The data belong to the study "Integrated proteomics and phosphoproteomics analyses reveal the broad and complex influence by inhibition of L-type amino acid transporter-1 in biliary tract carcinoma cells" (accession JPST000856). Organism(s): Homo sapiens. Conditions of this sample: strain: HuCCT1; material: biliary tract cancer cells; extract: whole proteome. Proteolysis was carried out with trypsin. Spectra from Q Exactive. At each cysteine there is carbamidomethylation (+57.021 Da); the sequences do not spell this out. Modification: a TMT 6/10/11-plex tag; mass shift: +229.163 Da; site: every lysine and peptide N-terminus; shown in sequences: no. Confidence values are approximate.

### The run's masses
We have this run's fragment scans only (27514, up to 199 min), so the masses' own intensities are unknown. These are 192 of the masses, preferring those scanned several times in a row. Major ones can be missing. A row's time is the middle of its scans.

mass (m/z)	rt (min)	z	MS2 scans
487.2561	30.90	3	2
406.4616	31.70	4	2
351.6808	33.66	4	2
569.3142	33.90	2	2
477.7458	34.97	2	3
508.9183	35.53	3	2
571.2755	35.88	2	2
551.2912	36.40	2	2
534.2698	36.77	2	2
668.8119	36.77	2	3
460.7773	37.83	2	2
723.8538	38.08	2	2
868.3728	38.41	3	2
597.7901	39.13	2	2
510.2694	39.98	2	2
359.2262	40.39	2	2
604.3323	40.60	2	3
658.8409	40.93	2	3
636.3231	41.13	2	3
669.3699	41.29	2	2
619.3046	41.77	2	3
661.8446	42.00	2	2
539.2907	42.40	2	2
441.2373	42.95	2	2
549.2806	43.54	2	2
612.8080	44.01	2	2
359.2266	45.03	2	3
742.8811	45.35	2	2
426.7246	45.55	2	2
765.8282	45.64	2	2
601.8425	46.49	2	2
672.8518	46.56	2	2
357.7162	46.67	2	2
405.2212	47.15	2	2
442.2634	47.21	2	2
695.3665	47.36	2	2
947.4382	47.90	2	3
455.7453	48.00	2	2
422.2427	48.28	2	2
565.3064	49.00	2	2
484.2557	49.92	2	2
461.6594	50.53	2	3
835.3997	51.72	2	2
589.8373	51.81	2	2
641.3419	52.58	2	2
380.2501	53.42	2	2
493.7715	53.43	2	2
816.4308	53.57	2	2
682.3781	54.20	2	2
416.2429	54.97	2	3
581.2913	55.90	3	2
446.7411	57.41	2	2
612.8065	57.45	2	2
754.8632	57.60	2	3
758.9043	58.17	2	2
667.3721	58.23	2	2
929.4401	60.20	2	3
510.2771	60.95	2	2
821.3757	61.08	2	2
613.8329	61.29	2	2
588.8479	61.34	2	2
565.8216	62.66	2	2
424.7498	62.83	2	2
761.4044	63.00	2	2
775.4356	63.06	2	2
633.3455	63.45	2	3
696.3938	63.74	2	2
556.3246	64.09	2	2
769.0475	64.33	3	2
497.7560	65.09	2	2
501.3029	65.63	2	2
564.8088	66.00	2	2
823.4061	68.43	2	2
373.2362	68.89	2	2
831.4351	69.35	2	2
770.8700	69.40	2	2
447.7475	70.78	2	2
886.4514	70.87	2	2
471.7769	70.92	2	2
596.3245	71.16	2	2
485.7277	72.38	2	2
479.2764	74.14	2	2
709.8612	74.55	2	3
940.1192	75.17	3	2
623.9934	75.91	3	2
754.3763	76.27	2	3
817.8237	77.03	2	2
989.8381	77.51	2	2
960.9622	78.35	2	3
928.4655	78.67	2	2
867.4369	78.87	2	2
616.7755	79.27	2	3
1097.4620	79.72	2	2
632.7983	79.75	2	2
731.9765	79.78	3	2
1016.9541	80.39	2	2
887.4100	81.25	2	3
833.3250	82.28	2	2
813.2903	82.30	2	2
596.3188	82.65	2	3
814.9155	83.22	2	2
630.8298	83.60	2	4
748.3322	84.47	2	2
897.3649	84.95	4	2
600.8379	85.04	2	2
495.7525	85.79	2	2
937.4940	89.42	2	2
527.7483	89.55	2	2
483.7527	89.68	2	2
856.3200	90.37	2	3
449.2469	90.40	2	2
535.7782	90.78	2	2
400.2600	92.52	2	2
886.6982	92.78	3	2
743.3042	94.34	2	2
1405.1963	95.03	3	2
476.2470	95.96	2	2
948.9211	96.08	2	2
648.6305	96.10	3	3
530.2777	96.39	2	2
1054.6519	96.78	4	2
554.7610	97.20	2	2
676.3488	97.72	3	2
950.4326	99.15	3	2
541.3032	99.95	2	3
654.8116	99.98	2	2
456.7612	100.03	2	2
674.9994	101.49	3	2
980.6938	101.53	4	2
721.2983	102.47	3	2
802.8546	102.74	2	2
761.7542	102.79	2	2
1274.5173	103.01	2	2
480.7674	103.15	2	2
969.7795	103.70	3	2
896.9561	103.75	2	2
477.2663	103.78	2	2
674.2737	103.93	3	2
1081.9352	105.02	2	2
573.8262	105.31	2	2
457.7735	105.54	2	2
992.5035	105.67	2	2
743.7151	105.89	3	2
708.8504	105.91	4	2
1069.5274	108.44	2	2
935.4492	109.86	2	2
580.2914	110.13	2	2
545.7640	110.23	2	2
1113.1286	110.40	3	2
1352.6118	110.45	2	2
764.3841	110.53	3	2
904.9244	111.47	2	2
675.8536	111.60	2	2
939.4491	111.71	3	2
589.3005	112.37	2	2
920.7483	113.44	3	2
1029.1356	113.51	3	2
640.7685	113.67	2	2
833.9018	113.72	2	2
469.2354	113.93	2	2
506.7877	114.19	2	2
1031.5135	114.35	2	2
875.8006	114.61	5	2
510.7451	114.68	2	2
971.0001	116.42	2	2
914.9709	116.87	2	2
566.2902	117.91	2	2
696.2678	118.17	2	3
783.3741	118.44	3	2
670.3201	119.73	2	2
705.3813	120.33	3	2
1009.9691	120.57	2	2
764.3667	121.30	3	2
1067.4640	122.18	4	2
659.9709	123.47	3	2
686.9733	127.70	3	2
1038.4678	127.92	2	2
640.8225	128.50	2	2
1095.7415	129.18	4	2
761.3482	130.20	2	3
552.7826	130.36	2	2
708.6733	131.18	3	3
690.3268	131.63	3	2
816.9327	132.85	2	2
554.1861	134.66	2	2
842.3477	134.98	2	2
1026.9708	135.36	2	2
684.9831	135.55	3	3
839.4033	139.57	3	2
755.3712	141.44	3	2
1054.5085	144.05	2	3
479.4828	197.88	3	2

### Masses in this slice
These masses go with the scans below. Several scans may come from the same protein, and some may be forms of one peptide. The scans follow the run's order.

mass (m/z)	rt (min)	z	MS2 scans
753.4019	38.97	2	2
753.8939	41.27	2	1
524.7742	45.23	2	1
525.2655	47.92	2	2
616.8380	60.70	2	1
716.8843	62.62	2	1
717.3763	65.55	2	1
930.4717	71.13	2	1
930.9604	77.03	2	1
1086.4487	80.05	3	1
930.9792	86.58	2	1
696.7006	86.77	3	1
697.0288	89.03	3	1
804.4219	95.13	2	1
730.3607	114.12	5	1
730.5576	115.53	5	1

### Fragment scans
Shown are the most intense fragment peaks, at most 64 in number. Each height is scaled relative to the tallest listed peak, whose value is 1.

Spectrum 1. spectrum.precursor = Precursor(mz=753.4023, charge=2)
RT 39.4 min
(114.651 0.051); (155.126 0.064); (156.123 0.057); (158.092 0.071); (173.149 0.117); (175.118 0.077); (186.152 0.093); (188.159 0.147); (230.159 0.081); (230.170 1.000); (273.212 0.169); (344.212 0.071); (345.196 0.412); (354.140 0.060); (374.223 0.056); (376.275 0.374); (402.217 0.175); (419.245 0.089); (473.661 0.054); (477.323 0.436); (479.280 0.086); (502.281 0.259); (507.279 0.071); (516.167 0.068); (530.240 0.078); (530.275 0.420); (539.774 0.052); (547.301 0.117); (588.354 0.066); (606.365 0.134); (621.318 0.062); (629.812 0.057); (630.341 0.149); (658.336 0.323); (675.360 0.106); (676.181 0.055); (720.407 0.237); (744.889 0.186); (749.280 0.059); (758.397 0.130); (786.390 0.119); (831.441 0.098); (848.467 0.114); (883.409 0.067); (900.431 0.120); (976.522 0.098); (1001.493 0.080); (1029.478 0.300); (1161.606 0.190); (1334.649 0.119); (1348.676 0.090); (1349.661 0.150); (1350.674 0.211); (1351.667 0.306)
Peptide matches:
1. DGQQQNETK: 99%
From: MAP7 domain-containing protein 3 (MAP7D3, Q8IWC1)
Marked peaks: 376.275 (y1) | 477.323 (y2) | 606.365 (y3) | 720.407 (y4) | 848.467 (y5) | 976.522 (y6) | 1161.606 (y8) | 345.196 (b1) | 402.217 (b2) | 530.275 (b3) | 658.336 (b4) | 786.390 (b5) | 900.431 (b6) | 1029.478 (b7) | 588.354 (y3-H2O) | 831.441 (y5-NH3) | 883.409 (b6-NH3) | 374.223 (a2) | 502.281 (a3) | 630.341 (a4) | 758.397 (a5) | 744.889 (precursor-NH3 2+) | 230.170 (whole tag)

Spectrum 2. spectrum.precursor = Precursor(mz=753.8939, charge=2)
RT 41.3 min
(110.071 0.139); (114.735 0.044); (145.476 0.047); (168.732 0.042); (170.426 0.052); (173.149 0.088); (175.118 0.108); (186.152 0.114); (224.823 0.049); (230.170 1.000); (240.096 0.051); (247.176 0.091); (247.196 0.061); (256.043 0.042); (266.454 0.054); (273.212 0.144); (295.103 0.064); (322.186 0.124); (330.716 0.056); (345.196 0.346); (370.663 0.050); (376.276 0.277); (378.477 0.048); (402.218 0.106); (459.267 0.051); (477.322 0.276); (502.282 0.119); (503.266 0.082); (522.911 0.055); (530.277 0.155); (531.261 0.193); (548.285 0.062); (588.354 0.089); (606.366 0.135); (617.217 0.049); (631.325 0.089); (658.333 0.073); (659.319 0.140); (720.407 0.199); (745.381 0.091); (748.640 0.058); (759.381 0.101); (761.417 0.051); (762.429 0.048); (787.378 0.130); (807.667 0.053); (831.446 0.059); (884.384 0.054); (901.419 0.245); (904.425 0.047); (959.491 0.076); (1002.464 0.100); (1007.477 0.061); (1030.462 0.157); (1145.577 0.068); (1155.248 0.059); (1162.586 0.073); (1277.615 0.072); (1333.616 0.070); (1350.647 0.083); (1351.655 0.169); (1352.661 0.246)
Compared with scan 1, this peptide measures about 0.98 Da heavier. The peaks in common include that scan's b1, b2, y1, y2, y3 and y4. Shifted by that mass: that scan's b3 to 531.261, b4 to 659.319, b5 to 787.378, b6 to 901.419, b7 to 1030.462.
Peptide matches:
1. DGQ[Deamidated]QQNETK: 70%
2. DGQQ[Deamidated]QNETK: 25%
The doubt is over which residue is modified.
From: MAP7 domain-containing protein 3 (MAP7D3, Q8IWC1)
Marked peaks, taking the likeliest candidate: 376.276 (y1) | 477.322 (y2) | 606.366 (y3) | 720.407 (y4) | 1162.586 (y8) | 345.196 (b1) | 402.218 (b2) | 531.261 (b3) | 659.319 (b4) | 787.378 (b5) | 901.419 (b6) | 1030.462 (b7) | 588.354 (y3-H2O) | 831.446 (y5-NH3) | 959.491 (y6-NH3) | 503.266 (a3) | 631.325 (a4) | 759.381 (a5) | 1002.464 (a7) | 745.381 (precursor-NH3 2+) | 230.170 (whole tag)

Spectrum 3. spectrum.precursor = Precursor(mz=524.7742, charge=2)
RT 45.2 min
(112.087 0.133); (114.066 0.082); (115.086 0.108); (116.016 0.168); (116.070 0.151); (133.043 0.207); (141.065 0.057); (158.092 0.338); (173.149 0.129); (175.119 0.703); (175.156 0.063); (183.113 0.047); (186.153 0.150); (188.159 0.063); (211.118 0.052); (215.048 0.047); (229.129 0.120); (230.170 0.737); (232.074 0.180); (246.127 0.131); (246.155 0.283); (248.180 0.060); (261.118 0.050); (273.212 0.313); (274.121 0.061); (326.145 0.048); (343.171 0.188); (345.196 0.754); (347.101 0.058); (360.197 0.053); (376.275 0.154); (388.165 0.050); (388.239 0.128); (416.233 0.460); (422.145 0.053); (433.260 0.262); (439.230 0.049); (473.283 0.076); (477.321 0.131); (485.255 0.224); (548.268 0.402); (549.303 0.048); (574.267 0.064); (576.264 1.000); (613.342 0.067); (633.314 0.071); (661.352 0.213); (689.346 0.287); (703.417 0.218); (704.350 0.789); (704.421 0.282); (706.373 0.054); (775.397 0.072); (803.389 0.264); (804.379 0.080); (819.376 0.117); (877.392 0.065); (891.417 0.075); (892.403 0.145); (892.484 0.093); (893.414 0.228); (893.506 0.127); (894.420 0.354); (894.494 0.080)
Peptide matches:
1. DACLNAR: 99%
From: Sarcoplasmic/endoplasmic reticulum calcium ATPase 2 (ATP2A2, P16615)
Marked peaks: 175.119 (y1) | 246.155 (y2) | 360.197 (y3) | 473.283 (y4) | 633.314 (y5) | 704.350 (y6) | 345.196 (b1) | 416.233 (b2) | 576.264 (b3) | 689.346 (b4) | 803.389 (b5) | 158.092 (y1-NH3) | 229.129 (y2-NH3) | 343.171 (y3-NH3) | 388.239 (a2) | 548.268 (a3) | 661.352 (a4) | 775.397 (a5) | 232.074 (int. AC) | 246.127 (int. CL-CO) | 274.121 (int. CL) | 388.165 (int. CLN) | 112.087 (imm R-NH3) | 133.043 (imm C(cam)) | 230.170 (whole tag)

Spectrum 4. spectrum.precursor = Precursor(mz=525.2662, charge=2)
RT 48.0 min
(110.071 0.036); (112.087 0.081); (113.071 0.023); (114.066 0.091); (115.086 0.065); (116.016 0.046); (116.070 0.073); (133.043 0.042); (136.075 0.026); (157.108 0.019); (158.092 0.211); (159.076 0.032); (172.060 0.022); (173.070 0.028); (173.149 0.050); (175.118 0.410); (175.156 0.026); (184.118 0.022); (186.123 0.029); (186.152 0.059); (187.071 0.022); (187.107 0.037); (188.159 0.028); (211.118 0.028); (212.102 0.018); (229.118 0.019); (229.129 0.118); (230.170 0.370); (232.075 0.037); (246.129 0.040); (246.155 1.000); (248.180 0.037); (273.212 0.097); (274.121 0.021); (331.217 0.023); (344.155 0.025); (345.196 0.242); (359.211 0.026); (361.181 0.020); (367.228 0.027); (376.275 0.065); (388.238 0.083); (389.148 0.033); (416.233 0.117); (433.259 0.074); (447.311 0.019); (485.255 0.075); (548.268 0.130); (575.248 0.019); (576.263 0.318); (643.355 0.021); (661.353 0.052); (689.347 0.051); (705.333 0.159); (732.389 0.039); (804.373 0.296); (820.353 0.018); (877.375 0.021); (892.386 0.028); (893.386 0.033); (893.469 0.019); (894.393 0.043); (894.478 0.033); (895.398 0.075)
Compared with scan 3, the neutral mass is about 0.98 Da heavier. Recurring here: scan 3's b1, b2, b3, b4, y1 and y2. Moved by the same mass: that scan's b5 to 804.373, y3 to 361.181, y6 to 705.333.
Peptide matches:
1. DACLN[Deamidated]AR: 99%
From: Sarcoplasmic/endoplasmic reticulum calcium ATPase 2 (ATP2A2, P16615)
Marked peaks: 175.118 (y1) | 246.155 (y2) | 361.181 (y3) | 705.333 (y6) | 345.196 (b1) | 416.233 (b2) | 576.263 (b3) | 689.347 (b4) | 804.373 (b5) | 157.108 (y1-H2O) | 158.092 (y1-NH3) | 229.129 (y2-NH3) | 344.155 (y3-NH3) | 388.238 (a2) | 548.268 (a3) | 661.353 (a4) | 159.076 (int. N[Deamidated]A-CO) | 187.071 (int. N[Deamidated]A) | 229.118 (int. LN[Deamidated]) | 232.075 (int. AC) | 246.129 (int. CL-CO) | 274.121 (int. CL) | 389.148 (int. CLN[Deamidated]) | 112.087 (imm R-NH3) | 133.043 (imm C(cam)) | 230.170 (whole tag)

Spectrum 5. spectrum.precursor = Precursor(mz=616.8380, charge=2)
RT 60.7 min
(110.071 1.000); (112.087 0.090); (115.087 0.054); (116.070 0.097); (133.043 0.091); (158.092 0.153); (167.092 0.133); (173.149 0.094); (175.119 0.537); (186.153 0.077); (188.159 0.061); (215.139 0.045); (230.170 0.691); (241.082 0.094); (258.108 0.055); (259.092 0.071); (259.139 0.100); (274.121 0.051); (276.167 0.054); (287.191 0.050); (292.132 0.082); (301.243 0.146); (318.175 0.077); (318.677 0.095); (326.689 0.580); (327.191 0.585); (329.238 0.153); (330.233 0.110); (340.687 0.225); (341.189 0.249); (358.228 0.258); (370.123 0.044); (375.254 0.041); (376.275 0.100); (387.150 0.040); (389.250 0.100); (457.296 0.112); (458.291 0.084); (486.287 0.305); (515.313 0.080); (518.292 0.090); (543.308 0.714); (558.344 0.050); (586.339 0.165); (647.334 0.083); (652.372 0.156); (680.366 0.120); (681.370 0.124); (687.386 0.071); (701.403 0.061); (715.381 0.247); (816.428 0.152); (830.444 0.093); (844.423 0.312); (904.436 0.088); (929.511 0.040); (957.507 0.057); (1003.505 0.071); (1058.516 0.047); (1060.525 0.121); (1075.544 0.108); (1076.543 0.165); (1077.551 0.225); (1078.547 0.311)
Peptide matches:
1. QITEEVER: 90%
From: Mitofusin-2 (MFN2, O95140)
Marked peaks: 175.119 (y1) | 358.228 (b1) | 701.403 (b4) | 830.444 (b5) | 929.511 (b6) | 158.092 (y1-NH3) | 330.233 (a1) | 112.087 (imm R-NH3) | 230.170 (whole tag)

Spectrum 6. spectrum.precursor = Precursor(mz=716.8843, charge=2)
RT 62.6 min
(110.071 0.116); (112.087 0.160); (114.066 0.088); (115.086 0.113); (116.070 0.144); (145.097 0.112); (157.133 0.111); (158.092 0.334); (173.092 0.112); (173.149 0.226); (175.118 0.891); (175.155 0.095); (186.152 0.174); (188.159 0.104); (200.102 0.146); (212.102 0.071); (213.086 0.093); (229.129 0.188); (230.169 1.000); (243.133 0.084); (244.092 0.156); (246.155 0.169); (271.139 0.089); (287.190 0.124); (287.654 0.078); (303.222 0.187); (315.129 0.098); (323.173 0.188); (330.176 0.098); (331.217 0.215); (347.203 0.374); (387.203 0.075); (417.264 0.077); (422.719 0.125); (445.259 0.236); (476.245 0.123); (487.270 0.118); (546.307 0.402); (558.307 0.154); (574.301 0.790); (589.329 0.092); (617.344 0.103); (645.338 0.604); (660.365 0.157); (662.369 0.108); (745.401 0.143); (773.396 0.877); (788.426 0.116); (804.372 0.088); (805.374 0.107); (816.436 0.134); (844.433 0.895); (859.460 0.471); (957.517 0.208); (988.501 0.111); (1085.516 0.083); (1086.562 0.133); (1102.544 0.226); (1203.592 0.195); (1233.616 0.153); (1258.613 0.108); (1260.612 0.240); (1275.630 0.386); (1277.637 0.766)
Peptide matches:
1. TNEAQAIETAR: 99%
From: Ubiquitin-conjugating enzyme E2 N (UBE2N, P61088) (or a close relative)
Marked peaks: 175.118 (y1) | 246.155 (y2) | 347.203 (y3) | 476.245 (y4) | 589.329 (y5) | 660.365 (y6) | 788.426 (y7) | 859.460 (y8) | 988.501 (y9) | 1102.544 (y10) | 331.217 (b1) | 445.259 (b2) | 574.301 (b3) | 645.338 (b4) | 773.396 (b5) | 844.433 (b6) | 957.517 (b7) | 1086.562 (b8) | 158.092 (y1-NH3) | 229.129 (y2-NH3) | 330.176 (y3-NH3) | 1085.516 (y10-NH3) | 303.222 (a1) | 417.264 (a2) | 546.307 (a3) | 617.344 (a4) | 745.401 (a5) | 816.436 (a6) | 145.097 (int. TA-CO) | 173.092 (int. TA) | 200.102 (int. AQ) | 243.133 (int. IE) | 244.092 (int. NE) | 271.139 (int. AQA) | 315.129 (int. NEA) | 112.087 (imm R-NH3) | 230.169 (whole tag)

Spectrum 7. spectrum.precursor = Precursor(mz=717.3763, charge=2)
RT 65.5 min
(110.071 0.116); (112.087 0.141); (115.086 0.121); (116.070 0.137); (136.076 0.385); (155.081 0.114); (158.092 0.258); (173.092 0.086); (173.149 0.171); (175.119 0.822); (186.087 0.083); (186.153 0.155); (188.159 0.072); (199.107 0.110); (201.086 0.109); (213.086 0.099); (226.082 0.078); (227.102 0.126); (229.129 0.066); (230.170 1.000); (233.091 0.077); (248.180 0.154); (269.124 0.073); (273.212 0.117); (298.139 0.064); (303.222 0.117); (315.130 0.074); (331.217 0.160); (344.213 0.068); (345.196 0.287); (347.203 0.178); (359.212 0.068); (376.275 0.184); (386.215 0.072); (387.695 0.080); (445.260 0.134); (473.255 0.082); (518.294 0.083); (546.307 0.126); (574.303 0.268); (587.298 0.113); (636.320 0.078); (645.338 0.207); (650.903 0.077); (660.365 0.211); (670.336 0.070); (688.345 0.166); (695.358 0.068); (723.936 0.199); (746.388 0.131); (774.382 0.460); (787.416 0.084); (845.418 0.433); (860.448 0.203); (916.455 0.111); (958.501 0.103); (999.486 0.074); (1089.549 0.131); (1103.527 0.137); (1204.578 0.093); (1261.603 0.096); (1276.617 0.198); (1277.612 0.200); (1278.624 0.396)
Compared with scan 6, the neutral mass is about 0.98 Da heavier. Shared peaks include scan 6's b1, b2, b3, b4, y1, y3 and y6. Moved by the same mass: scan 6's b5 to 774.382, b6 to 845.418, b7 to 958.501, y8 to 860.448, y10 to 1103.527.
Peptide matches:
1. TNEAQ[Deamidated]AIETAR: 99%
From: Ubiquitin-conjugating enzyme E2 N (UBE2N, P61088) (or a close relative)
Marked peaks: 175.119 (y1) | 347.203 (y3) | 660.365 (y6) | 860.448 (y8) | 1103.527 (y10) | 331.217 (b1) | 445.260 (b2) | 574.303 (b3) | 645.338 (b4) | 774.382 (b5) | 845.418 (b6) | 958.501 (b7) | 158.092 (y1-NH3) | 229.129 (y2-NH3) | 303.222 (a1) | 546.307 (a3) | 746.388 (a5) | 315.130 (int. NEA) | 112.087 (imm R-NH3) | 230.170 (whole tag)

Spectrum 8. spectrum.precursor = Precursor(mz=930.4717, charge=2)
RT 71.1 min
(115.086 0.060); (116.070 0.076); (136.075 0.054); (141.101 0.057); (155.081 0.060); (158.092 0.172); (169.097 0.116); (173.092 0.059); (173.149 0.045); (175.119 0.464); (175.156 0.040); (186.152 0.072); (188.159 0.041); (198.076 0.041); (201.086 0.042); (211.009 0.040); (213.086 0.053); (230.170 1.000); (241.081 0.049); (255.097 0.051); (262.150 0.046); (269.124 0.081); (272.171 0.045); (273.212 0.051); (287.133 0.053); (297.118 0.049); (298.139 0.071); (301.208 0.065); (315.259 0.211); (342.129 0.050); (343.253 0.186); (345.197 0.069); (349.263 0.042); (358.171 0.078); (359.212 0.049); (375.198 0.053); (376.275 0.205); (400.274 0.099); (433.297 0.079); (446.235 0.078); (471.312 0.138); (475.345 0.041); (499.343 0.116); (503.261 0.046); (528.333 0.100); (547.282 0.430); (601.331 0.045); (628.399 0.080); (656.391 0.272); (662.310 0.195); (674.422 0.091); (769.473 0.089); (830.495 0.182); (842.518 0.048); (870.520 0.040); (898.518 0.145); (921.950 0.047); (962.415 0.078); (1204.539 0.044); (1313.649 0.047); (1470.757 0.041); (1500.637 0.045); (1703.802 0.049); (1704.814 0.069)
Peptide matches:
1. LQGQLEQGDDTAAER: 99%
From: ATP-binding cassette sub-family F member 1 (ABCF1, Q8NE71)
Marked peaks: 175.119 (y1) | 375.198 (y3) | 446.235 (y4) | 547.282 (y5) | 662.310 (y6) | 962.415 (y9) | 1204.539 (y11) | 343.253 (b1) | 471.312 (b2) | 528.333 (b3) | 656.391 (b4) | 769.473 (b5) | 898.518 (b6) | 1313.649 (b10) | 158.092 (y1-NH3) | 287.133 (y2-NH3) | 358.171 (y3-NH3) | 315.259 (a1) | 628.399 (a4) | 870.520 (a6) | 921.950 (precursor-NH3 2+) | 155.081 (int. TA-H2O) | 173.092 (int. TA) | 201.086 (int. AE) | 230.170 (whole tag)

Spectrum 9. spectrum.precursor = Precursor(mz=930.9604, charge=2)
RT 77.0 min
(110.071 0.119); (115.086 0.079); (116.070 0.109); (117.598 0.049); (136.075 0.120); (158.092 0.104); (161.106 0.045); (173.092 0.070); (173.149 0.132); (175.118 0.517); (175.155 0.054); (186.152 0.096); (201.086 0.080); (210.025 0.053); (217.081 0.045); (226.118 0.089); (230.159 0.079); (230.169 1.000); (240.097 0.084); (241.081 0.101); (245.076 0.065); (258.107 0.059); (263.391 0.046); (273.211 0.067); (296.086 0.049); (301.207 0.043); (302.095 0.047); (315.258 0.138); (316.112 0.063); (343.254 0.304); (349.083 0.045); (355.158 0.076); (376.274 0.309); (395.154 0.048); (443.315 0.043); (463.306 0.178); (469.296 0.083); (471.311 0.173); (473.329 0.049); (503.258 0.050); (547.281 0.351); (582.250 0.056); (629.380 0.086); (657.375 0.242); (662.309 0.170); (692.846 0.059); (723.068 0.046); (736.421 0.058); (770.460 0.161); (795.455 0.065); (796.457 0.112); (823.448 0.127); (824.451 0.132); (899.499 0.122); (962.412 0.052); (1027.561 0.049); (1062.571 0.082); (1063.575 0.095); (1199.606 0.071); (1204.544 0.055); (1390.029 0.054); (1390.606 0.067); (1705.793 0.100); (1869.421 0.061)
Relative to scan 8, the neutral mass is about 0.98 Da heavier. The peaks in common include scan 8's b1, b2, y1, y5, y6, y9 and y11. Shifted by that mass: that scan's b4 to 657.375, b5 to 770.460, b6 to 899.499.
Peptide matches:
1. LQGQ[Deamidated]LEQGDDTAAER: 98%
From: ATP-binding cassette sub-family F member 1 (ABCF1, Q8NE71)
Marked peaks: 175.118 (y1) | 547.281 (y5) | 662.309 (y6) | 962.412 (y9) | 1204.544 (y11) | 1390.606 (y13) | 343.254 (b1) | 471.311 (b2) | 657.375 (b4) | 770.460 (b5) | 899.499 (b6) | 1027.561 (b7) | 1199.606 (b9) | 158.092 (y1-NH3) | 315.258 (a1) | 443.315 (a2) | 629.380 (a4) | 230.169 (whole tag)

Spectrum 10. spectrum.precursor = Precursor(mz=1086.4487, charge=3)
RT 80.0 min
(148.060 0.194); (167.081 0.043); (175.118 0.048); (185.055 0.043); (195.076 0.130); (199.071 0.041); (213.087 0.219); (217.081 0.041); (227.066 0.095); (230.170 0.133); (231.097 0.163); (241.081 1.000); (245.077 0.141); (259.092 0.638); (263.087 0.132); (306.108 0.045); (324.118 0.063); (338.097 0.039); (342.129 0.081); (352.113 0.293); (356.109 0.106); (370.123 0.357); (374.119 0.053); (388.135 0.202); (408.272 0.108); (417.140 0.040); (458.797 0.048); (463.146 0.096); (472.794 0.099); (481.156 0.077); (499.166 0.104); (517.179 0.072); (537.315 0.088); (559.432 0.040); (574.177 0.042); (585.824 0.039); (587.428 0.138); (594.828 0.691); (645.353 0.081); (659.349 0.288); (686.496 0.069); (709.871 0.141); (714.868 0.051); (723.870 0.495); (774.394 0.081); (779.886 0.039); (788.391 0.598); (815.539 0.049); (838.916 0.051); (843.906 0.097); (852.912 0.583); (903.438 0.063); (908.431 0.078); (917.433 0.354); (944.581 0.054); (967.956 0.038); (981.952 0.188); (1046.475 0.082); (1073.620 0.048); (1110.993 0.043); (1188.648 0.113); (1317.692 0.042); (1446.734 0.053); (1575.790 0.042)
Peptide matches:
1. KVEEEDEEEEEEEEEEEEEEDE: 99%
From: High mobility group protein B3 (HMGB3, O15347)
Marked peaks: 148.060 (y1) | 263.087 (y2) | 587.428 (b1) | 686.496 (b2) | 815.539 (b3) | 408.272 (b3 2+) | 944.581 (b4) | 472.794 (b4 2+) | 1073.620 (b5) | 537.315 (b5 2+) | 1188.648 (b6) | 594.828 (b6 2+) | 1317.692 (b7) | 659.349 (b7 2+) | 1446.734 (b8) | 723.870 (b8 2+) | 1575.790 (b9) | 788.391 (b9 2+) | 852.912 (b10 2+) | 917.433 (b11 2+) | 981.952 (b12 2+) | 1046.475 (b13 2+) | 1110.993 (b14 2+) | 245.077 (y2-H2O) | 374.119 (y3-H2O) | 585.824 (b6-H2O 2+) | 714.868 (b8-H2O 2+) | 843.906 (b10-H2O 2+) | 908.431 (b11-H2O 2+) | 559.432 (a1) | 231.097 (int. EE-CO) | 241.081 (int. EE-H2O) | 259.092 (int. EE) | 370.123 (int. EEE-H2O) | 388.135 (int. EEE) | 517.179 (int. EEEE) | 230.170 (whole tag)

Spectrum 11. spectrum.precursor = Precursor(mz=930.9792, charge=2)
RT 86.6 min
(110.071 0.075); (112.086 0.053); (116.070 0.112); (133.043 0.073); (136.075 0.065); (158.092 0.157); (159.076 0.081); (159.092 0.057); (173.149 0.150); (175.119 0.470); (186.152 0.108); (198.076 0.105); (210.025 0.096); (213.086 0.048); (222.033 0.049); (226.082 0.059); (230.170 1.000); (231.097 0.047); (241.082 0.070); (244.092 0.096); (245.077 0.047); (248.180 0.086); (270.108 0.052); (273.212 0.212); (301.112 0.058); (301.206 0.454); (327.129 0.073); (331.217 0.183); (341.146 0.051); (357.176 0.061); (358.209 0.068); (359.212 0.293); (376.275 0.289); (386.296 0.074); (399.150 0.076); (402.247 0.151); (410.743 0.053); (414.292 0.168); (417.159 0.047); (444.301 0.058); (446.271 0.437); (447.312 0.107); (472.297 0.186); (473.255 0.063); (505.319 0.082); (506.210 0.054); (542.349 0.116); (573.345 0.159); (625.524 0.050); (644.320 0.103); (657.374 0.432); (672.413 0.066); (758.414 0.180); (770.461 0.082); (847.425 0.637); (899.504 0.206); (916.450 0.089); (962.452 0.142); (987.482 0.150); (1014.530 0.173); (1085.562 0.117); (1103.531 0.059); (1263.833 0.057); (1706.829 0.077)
Peptide matches:
1. ALQDLEN[Deamidated]AASGDATVR: 99%
From: Regulation of nuclear pre-mRNA domain-containing protein 1B (RPRD1B, Q9NQG5)
Marked peaks: 175.119 (y1) | 446.271 (y4) | 847.425 (y9) | 962.452 (y10) | 301.206 (b1) | 414.292 (b2) | 542.349 (b3) | 657.374 (b4) | 770.461 (b5) | 899.504 (b6) | 1014.530 (b7) | 1085.562 (b8) | 158.092 (y1-NH3) | 358.209 (y3-NH3) | 273.212 (a1) | 386.296 (a2) | 159.076 (int. AS) | 244.092 (int. QD) | 245.077 (int. EN[Deamidated]) | 357.176 (int. LQD) | 112.086 (imm R-NH3) | 230.170 (whole tag)

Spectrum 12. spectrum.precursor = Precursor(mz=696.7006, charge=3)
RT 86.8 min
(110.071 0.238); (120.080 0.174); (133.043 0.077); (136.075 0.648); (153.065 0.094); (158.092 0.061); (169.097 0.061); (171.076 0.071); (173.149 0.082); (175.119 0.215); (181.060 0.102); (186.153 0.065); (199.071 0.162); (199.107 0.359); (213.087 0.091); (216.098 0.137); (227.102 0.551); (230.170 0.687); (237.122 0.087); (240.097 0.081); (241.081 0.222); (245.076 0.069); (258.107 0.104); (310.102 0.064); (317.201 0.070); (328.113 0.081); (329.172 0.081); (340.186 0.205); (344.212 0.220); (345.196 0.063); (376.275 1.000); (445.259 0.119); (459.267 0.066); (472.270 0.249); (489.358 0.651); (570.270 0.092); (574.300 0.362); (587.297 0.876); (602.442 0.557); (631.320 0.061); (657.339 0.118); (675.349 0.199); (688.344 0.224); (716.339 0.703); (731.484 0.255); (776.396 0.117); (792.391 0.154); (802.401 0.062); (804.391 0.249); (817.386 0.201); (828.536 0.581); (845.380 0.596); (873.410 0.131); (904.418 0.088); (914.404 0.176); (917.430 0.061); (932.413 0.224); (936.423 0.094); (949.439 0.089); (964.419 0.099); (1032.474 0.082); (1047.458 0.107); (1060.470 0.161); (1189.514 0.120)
Peptide matches:
1. NQDEESQEAPELLK: 99%
From: ATP-binding cassette sub-family F member 1 (ABCF1, Q8NE71)
Marked peaks: 376.275 (y1) | 489.358 (y2) | 602.442 (y3) | 731.484 (y4) | 828.536 (y5) | 344.212 (b1) | 472.270 (b2) | 587.297 (b3) | 716.339 (b4) | 845.380 (b5) | 932.413 (b6) | 1060.470 (b7) | 1189.514 (b8) | 570.270 (b3-NH3) | 914.404 (b6-H2O) | 688.344 (a4) | 817.386 (a5) | 904.418 (a6) | 1032.474 (a7) | 169.097 (int. AP) | 199.107 (int. PE-CO) | 216.098 (int. SQ) | 227.102 (int. PE) | 240.097 (int. QE-H2O) | 245.076 (int. DE) | 258.107 (int. QE) | 340.186 (int. PEL) | 230.170 (whole tag)

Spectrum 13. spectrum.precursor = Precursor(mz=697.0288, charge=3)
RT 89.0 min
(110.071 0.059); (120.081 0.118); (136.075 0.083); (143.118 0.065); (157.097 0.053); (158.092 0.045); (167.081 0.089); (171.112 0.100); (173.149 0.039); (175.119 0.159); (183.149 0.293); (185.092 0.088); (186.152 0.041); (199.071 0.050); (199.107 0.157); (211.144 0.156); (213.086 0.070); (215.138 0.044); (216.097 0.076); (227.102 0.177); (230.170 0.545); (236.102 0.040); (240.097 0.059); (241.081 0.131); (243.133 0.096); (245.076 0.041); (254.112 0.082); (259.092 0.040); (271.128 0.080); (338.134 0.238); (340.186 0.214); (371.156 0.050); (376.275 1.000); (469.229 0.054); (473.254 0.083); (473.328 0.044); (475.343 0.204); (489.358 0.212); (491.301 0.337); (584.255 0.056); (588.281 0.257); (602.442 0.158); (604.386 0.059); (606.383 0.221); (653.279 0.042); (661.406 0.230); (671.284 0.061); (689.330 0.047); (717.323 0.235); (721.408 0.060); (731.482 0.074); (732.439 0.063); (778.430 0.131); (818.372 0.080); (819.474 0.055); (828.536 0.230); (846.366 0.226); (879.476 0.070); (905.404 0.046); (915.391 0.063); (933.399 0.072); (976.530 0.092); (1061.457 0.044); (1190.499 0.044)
Compared with scan 12, the neutral mass is about 0.98 Da heavier. Recurring here: that scan's y1, y2, y3, y4 and y5. Moved by the same mass: that scan's b2 to 473.254, b3 to 588.281, b4 to 717.323, b5 to 846.366, b6 to 933.399.
Peptide matches:
1. N[Deamidated]QDEESQEAPELLK: 60%
2. NQ[Deamidated]DEESQEAPELLK: 35%
The doubt is over which residue is modified.
From: ATP-binding cassette sub-family F member 1 (ABCF1, Q8NE71)
Marked peaks, taking the likeliest candidate: 376.275 (y1) | 489.358 (y2) | 602.442 (y3) | 731.482 (y4) | 828.536 (y5) | 473.254 (b2) | 588.281 (b3) | 717.323 (b4) | 846.366 (b5) | 933.399 (b6) | 1061.457 (b7) | 1190.499 (b8) | 915.391 (b6-H2O) | 689.330 (a4) | 818.372 (a5) | 905.404 (a6) | 340.186 (int. PEL) | 230.170 (whole tag)

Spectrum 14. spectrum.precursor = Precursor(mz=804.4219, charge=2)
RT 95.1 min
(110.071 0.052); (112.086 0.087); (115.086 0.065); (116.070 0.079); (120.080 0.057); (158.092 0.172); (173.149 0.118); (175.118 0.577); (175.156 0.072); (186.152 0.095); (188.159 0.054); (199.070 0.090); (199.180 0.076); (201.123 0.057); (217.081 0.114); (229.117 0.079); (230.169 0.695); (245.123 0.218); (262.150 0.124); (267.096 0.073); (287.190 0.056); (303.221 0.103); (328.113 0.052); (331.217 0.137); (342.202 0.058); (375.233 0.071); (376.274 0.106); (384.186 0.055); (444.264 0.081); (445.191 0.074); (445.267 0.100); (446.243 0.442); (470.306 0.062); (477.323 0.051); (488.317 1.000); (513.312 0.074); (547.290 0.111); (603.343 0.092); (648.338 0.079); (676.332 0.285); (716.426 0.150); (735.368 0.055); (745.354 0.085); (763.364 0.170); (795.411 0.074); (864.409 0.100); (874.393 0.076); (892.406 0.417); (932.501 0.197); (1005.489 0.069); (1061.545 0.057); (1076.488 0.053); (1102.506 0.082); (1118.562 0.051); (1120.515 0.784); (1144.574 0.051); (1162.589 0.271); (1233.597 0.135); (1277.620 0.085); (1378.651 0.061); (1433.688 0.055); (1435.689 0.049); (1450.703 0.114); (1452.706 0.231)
Peptide matches:
1. TDTESELDLISR: 99%
From: C-1-tetrahydrofolate synthase, cytoplasmic (MTHFD1, P11586)
Marked peaks: 175.118 (y1) | 262.150 (y2) | 375.233 (y3) | 488.317 (y4) | 603.343 (y5) | 716.426 (y6) | 932.501 (y8) | 1061.545 (y9) | 1162.589 (y10) | 1277.620 (y11) | 331.217 (b1) | 446.243 (b2) | 547.290 (b3) | 676.332 (b4) | 763.364 (b5) | 892.406 (b6) | 1005.489 (b7) | 1120.515 (b8) | 1233.597 (b9) | 158.092 (y1-NH3) | 245.123 (y2-NH3) | 470.306 (y4-H2O) | 1144.574 (y10-H2O) | 745.354 (b5-H2O) | 874.393 (b6-H2O) | 1102.506 (b8-H2O) | 303.221 (a1) | 648.338 (a4) | 735.368 (a5) | 864.409 (a6) | 795.411 (precursor-H2O 2+) | 199.070 (int. DT-H2O) | 201.123 (int. IS) | 217.081 (int. DT) | 229.117 (int. LD) | 342.202 (int. LDL) | 445.191 (int. SELD) | 112.086 (imm R-NH3) | 230.169 (whole tag)

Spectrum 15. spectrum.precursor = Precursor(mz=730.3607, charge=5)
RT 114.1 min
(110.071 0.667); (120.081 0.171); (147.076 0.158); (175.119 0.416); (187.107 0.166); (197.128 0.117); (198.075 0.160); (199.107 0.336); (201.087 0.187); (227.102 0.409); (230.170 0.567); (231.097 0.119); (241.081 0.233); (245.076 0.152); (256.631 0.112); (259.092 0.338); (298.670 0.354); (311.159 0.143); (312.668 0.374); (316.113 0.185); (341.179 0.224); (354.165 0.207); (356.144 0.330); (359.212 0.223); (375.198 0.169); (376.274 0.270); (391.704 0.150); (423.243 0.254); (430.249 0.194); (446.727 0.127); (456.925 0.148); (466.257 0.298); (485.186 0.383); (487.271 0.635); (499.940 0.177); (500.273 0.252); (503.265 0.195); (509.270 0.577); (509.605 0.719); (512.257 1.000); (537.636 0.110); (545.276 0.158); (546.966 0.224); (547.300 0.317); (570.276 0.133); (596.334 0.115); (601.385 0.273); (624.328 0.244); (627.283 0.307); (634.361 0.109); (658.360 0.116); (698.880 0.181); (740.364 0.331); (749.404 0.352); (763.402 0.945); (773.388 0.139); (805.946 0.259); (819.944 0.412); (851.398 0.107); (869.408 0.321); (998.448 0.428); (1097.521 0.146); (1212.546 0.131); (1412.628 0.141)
Peptide matches:
1. EAGHGTQKEEIPEEELAEDVEEIDHAER: 99%
From: Plasma membrane calcium-transporting ATPase 1 (ATP2B1, P20020)
Marked peaks: 175.119 (y1) | 375.198 (y3) | 512.257 (y4) | 256.631 (y4 2+) | 627.283 (y5) | 740.364 (y6) | 869.408 (y7) | 998.448 (y8) | 1097.521 (y9) | 1212.546 (y10) | 1412.628 (y12) | 359.212 (b1) | 430.249 (b2) | 487.271 (b3) | 624.328 (b4) | 312.668 (b4 2+) | 341.179 (b5 2+) | 391.704 (b6 2+) | 634.361 (b8 2+) | 423.243 (b8 3+) | 698.880 (b9 2+) | 466.257 (b9 3+) | 763.402 (b10 2+) | 509.270 (b10 3+) | 819.944 (b11 2+) | 546.966 (b11 3+) | 851.398 (y7-H2O) | 446.727 (b7-H2O 2+) | 596.334 (a4) | 199.107 (int. PE-CO) | 201.087 (int. AE) | 227.102 (int. PE) | 231.097 (int. EE-CO) | 241.081 (int. EE-H2O) | 245.076 (int. ED) | 259.092 (int. EE) | 316.113 (int. AED) | 356.144 (int. PEE) | 485.186 (int. PEEE) | 110.071 (imm H) | 230.170 (whole tag) | 509.605 (b10 3+ iso1) | 547.300 (b11 3+ iso1)

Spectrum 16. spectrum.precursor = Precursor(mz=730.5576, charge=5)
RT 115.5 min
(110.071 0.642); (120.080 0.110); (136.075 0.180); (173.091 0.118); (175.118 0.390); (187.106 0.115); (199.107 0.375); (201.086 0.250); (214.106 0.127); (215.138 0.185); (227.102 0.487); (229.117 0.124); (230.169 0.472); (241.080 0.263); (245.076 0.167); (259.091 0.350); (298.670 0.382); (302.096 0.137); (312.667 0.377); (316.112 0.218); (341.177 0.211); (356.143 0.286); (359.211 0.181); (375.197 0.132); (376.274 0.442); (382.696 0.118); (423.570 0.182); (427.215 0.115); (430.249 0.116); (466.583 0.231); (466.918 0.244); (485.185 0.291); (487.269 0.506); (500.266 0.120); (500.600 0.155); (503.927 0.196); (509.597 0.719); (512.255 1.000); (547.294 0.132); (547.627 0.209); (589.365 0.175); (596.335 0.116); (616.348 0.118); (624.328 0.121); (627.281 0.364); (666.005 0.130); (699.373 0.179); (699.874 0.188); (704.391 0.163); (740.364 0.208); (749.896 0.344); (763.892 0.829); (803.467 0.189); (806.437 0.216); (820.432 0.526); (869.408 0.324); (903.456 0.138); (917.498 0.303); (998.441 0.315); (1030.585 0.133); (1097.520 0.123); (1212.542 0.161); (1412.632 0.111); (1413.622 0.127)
Against scan 15, this peptide measures about 0.98 Da heavier. Recurring here: that scan's y4, y5, y6, y7, y8, y9, y10 and y12. Shifted by that mass, divided by the ion's charge: that scan's b8 3+ to 423.570, b9 2+ to 699.373, b9 3+ to 466.583, b10 2+ to 763.892, b10 3+ to 509.597.
Peptide matches:
1. EAGHGTQ[Deamidated]KEEIPEEELAEDVEEIDHAER: 95%
From: Plasma membrane calcium-transporting ATPase 1 (ATP2B1, P20020)
Marked peaks: 175.118 (y1) | 375.197 (y3) | 512.255 (y4) | 627.281 (y5) | 740.364 (y6) | 869.408 (y7) | 998.441 (y8) | 1097.520 (y9) | 1212.542 (y10) | 1412.632 (y12) | 359.211 (b1) | 430.249 (b2) | 487.269 (b3) | 624.328 (b4) | 312.667 (b4 2+) | 341.177 (b5 2+) | 423.570 (b8 3+) | 699.373 (b9 2+) | 466.583 (b9 3+) | 763.892 (b10 2+) | 509.597 (b10 3+) | 820.432 (b11 2+) | 547.294 (b11 3+) | 382.696 (b6-H2O 2+) | 596.335 (a4) | 173.091 (int. AE-CO) | 199.107 (int. PE-CO) | 201.086 (int. AE) | 227.102 (int. PE) | 229.117 (int. VE) | 241.080 (int. EE-H2O) | 245.076 (int. ED) | 259.091 (int. EE) | 316.112 (int. AED) | 356.143 (int. PEE) | 485.185 (int. PEEE) | 616.348 (int. Q[Deamidated]KE) | 110.071 (imm H) | 230.169 (whole tag) | 466.918 (b9 3+ iso1) | 547.627 (b11 3+ iso1) | 699.874 (b9 2+ iso1)

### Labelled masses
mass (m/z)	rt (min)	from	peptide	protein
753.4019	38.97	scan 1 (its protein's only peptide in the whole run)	DGQQQNETK	MAP7D3 (rests on one peptide)
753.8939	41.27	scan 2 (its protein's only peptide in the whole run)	DGQ[Deamidated]QQNETK (site uncertain)	MAP7D3 (rests on one peptide)
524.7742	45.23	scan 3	DACLNAR	ATP2A2
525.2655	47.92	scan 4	DACLN[Deamidated]AR	ATP2A2
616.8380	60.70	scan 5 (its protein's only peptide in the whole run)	QITEEVER	MFN2 (rests on one peptide)
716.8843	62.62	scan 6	TNEAQAIETAR	UBE2N (or a close relative)
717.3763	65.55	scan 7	TNEAQ[Deamidated]AIETAR	UBE2N (or a close relative)
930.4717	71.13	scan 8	LQGQLEQGDDTAAER	ABCF1
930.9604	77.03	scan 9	LQGQ[Deamidated]LEQGDDTAAER	ABCF1
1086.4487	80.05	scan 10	KVEEEDEEEEEEEEEEEEEEDE	HMGB3
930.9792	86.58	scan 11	ALQDLEN[Deamidated]AASGDATVR	RPRD1B
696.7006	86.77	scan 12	NQDEESQEAPELLK	ABCF1
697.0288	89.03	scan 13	N[Deamidated]QDEESQEAPELLK (site uncertain)	ABCF1
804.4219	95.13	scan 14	TDTESELDLISR	MTHFD1
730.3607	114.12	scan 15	EAGHGTQKEEIPEEELAEDVEEIDHAER	ATP2B1
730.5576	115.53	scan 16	EAGHGTQ[Deamidated]KEEIPEEELAEDVEEIDHAER	ATP2B1

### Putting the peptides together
- Scans 8, 9, 12 and 13: 2 peptides of ATP-binding cassette sub-family F member 1 (ABCF1, Q8NE71). These scans cover residues 397-411 and 590-603 of its 845 residues.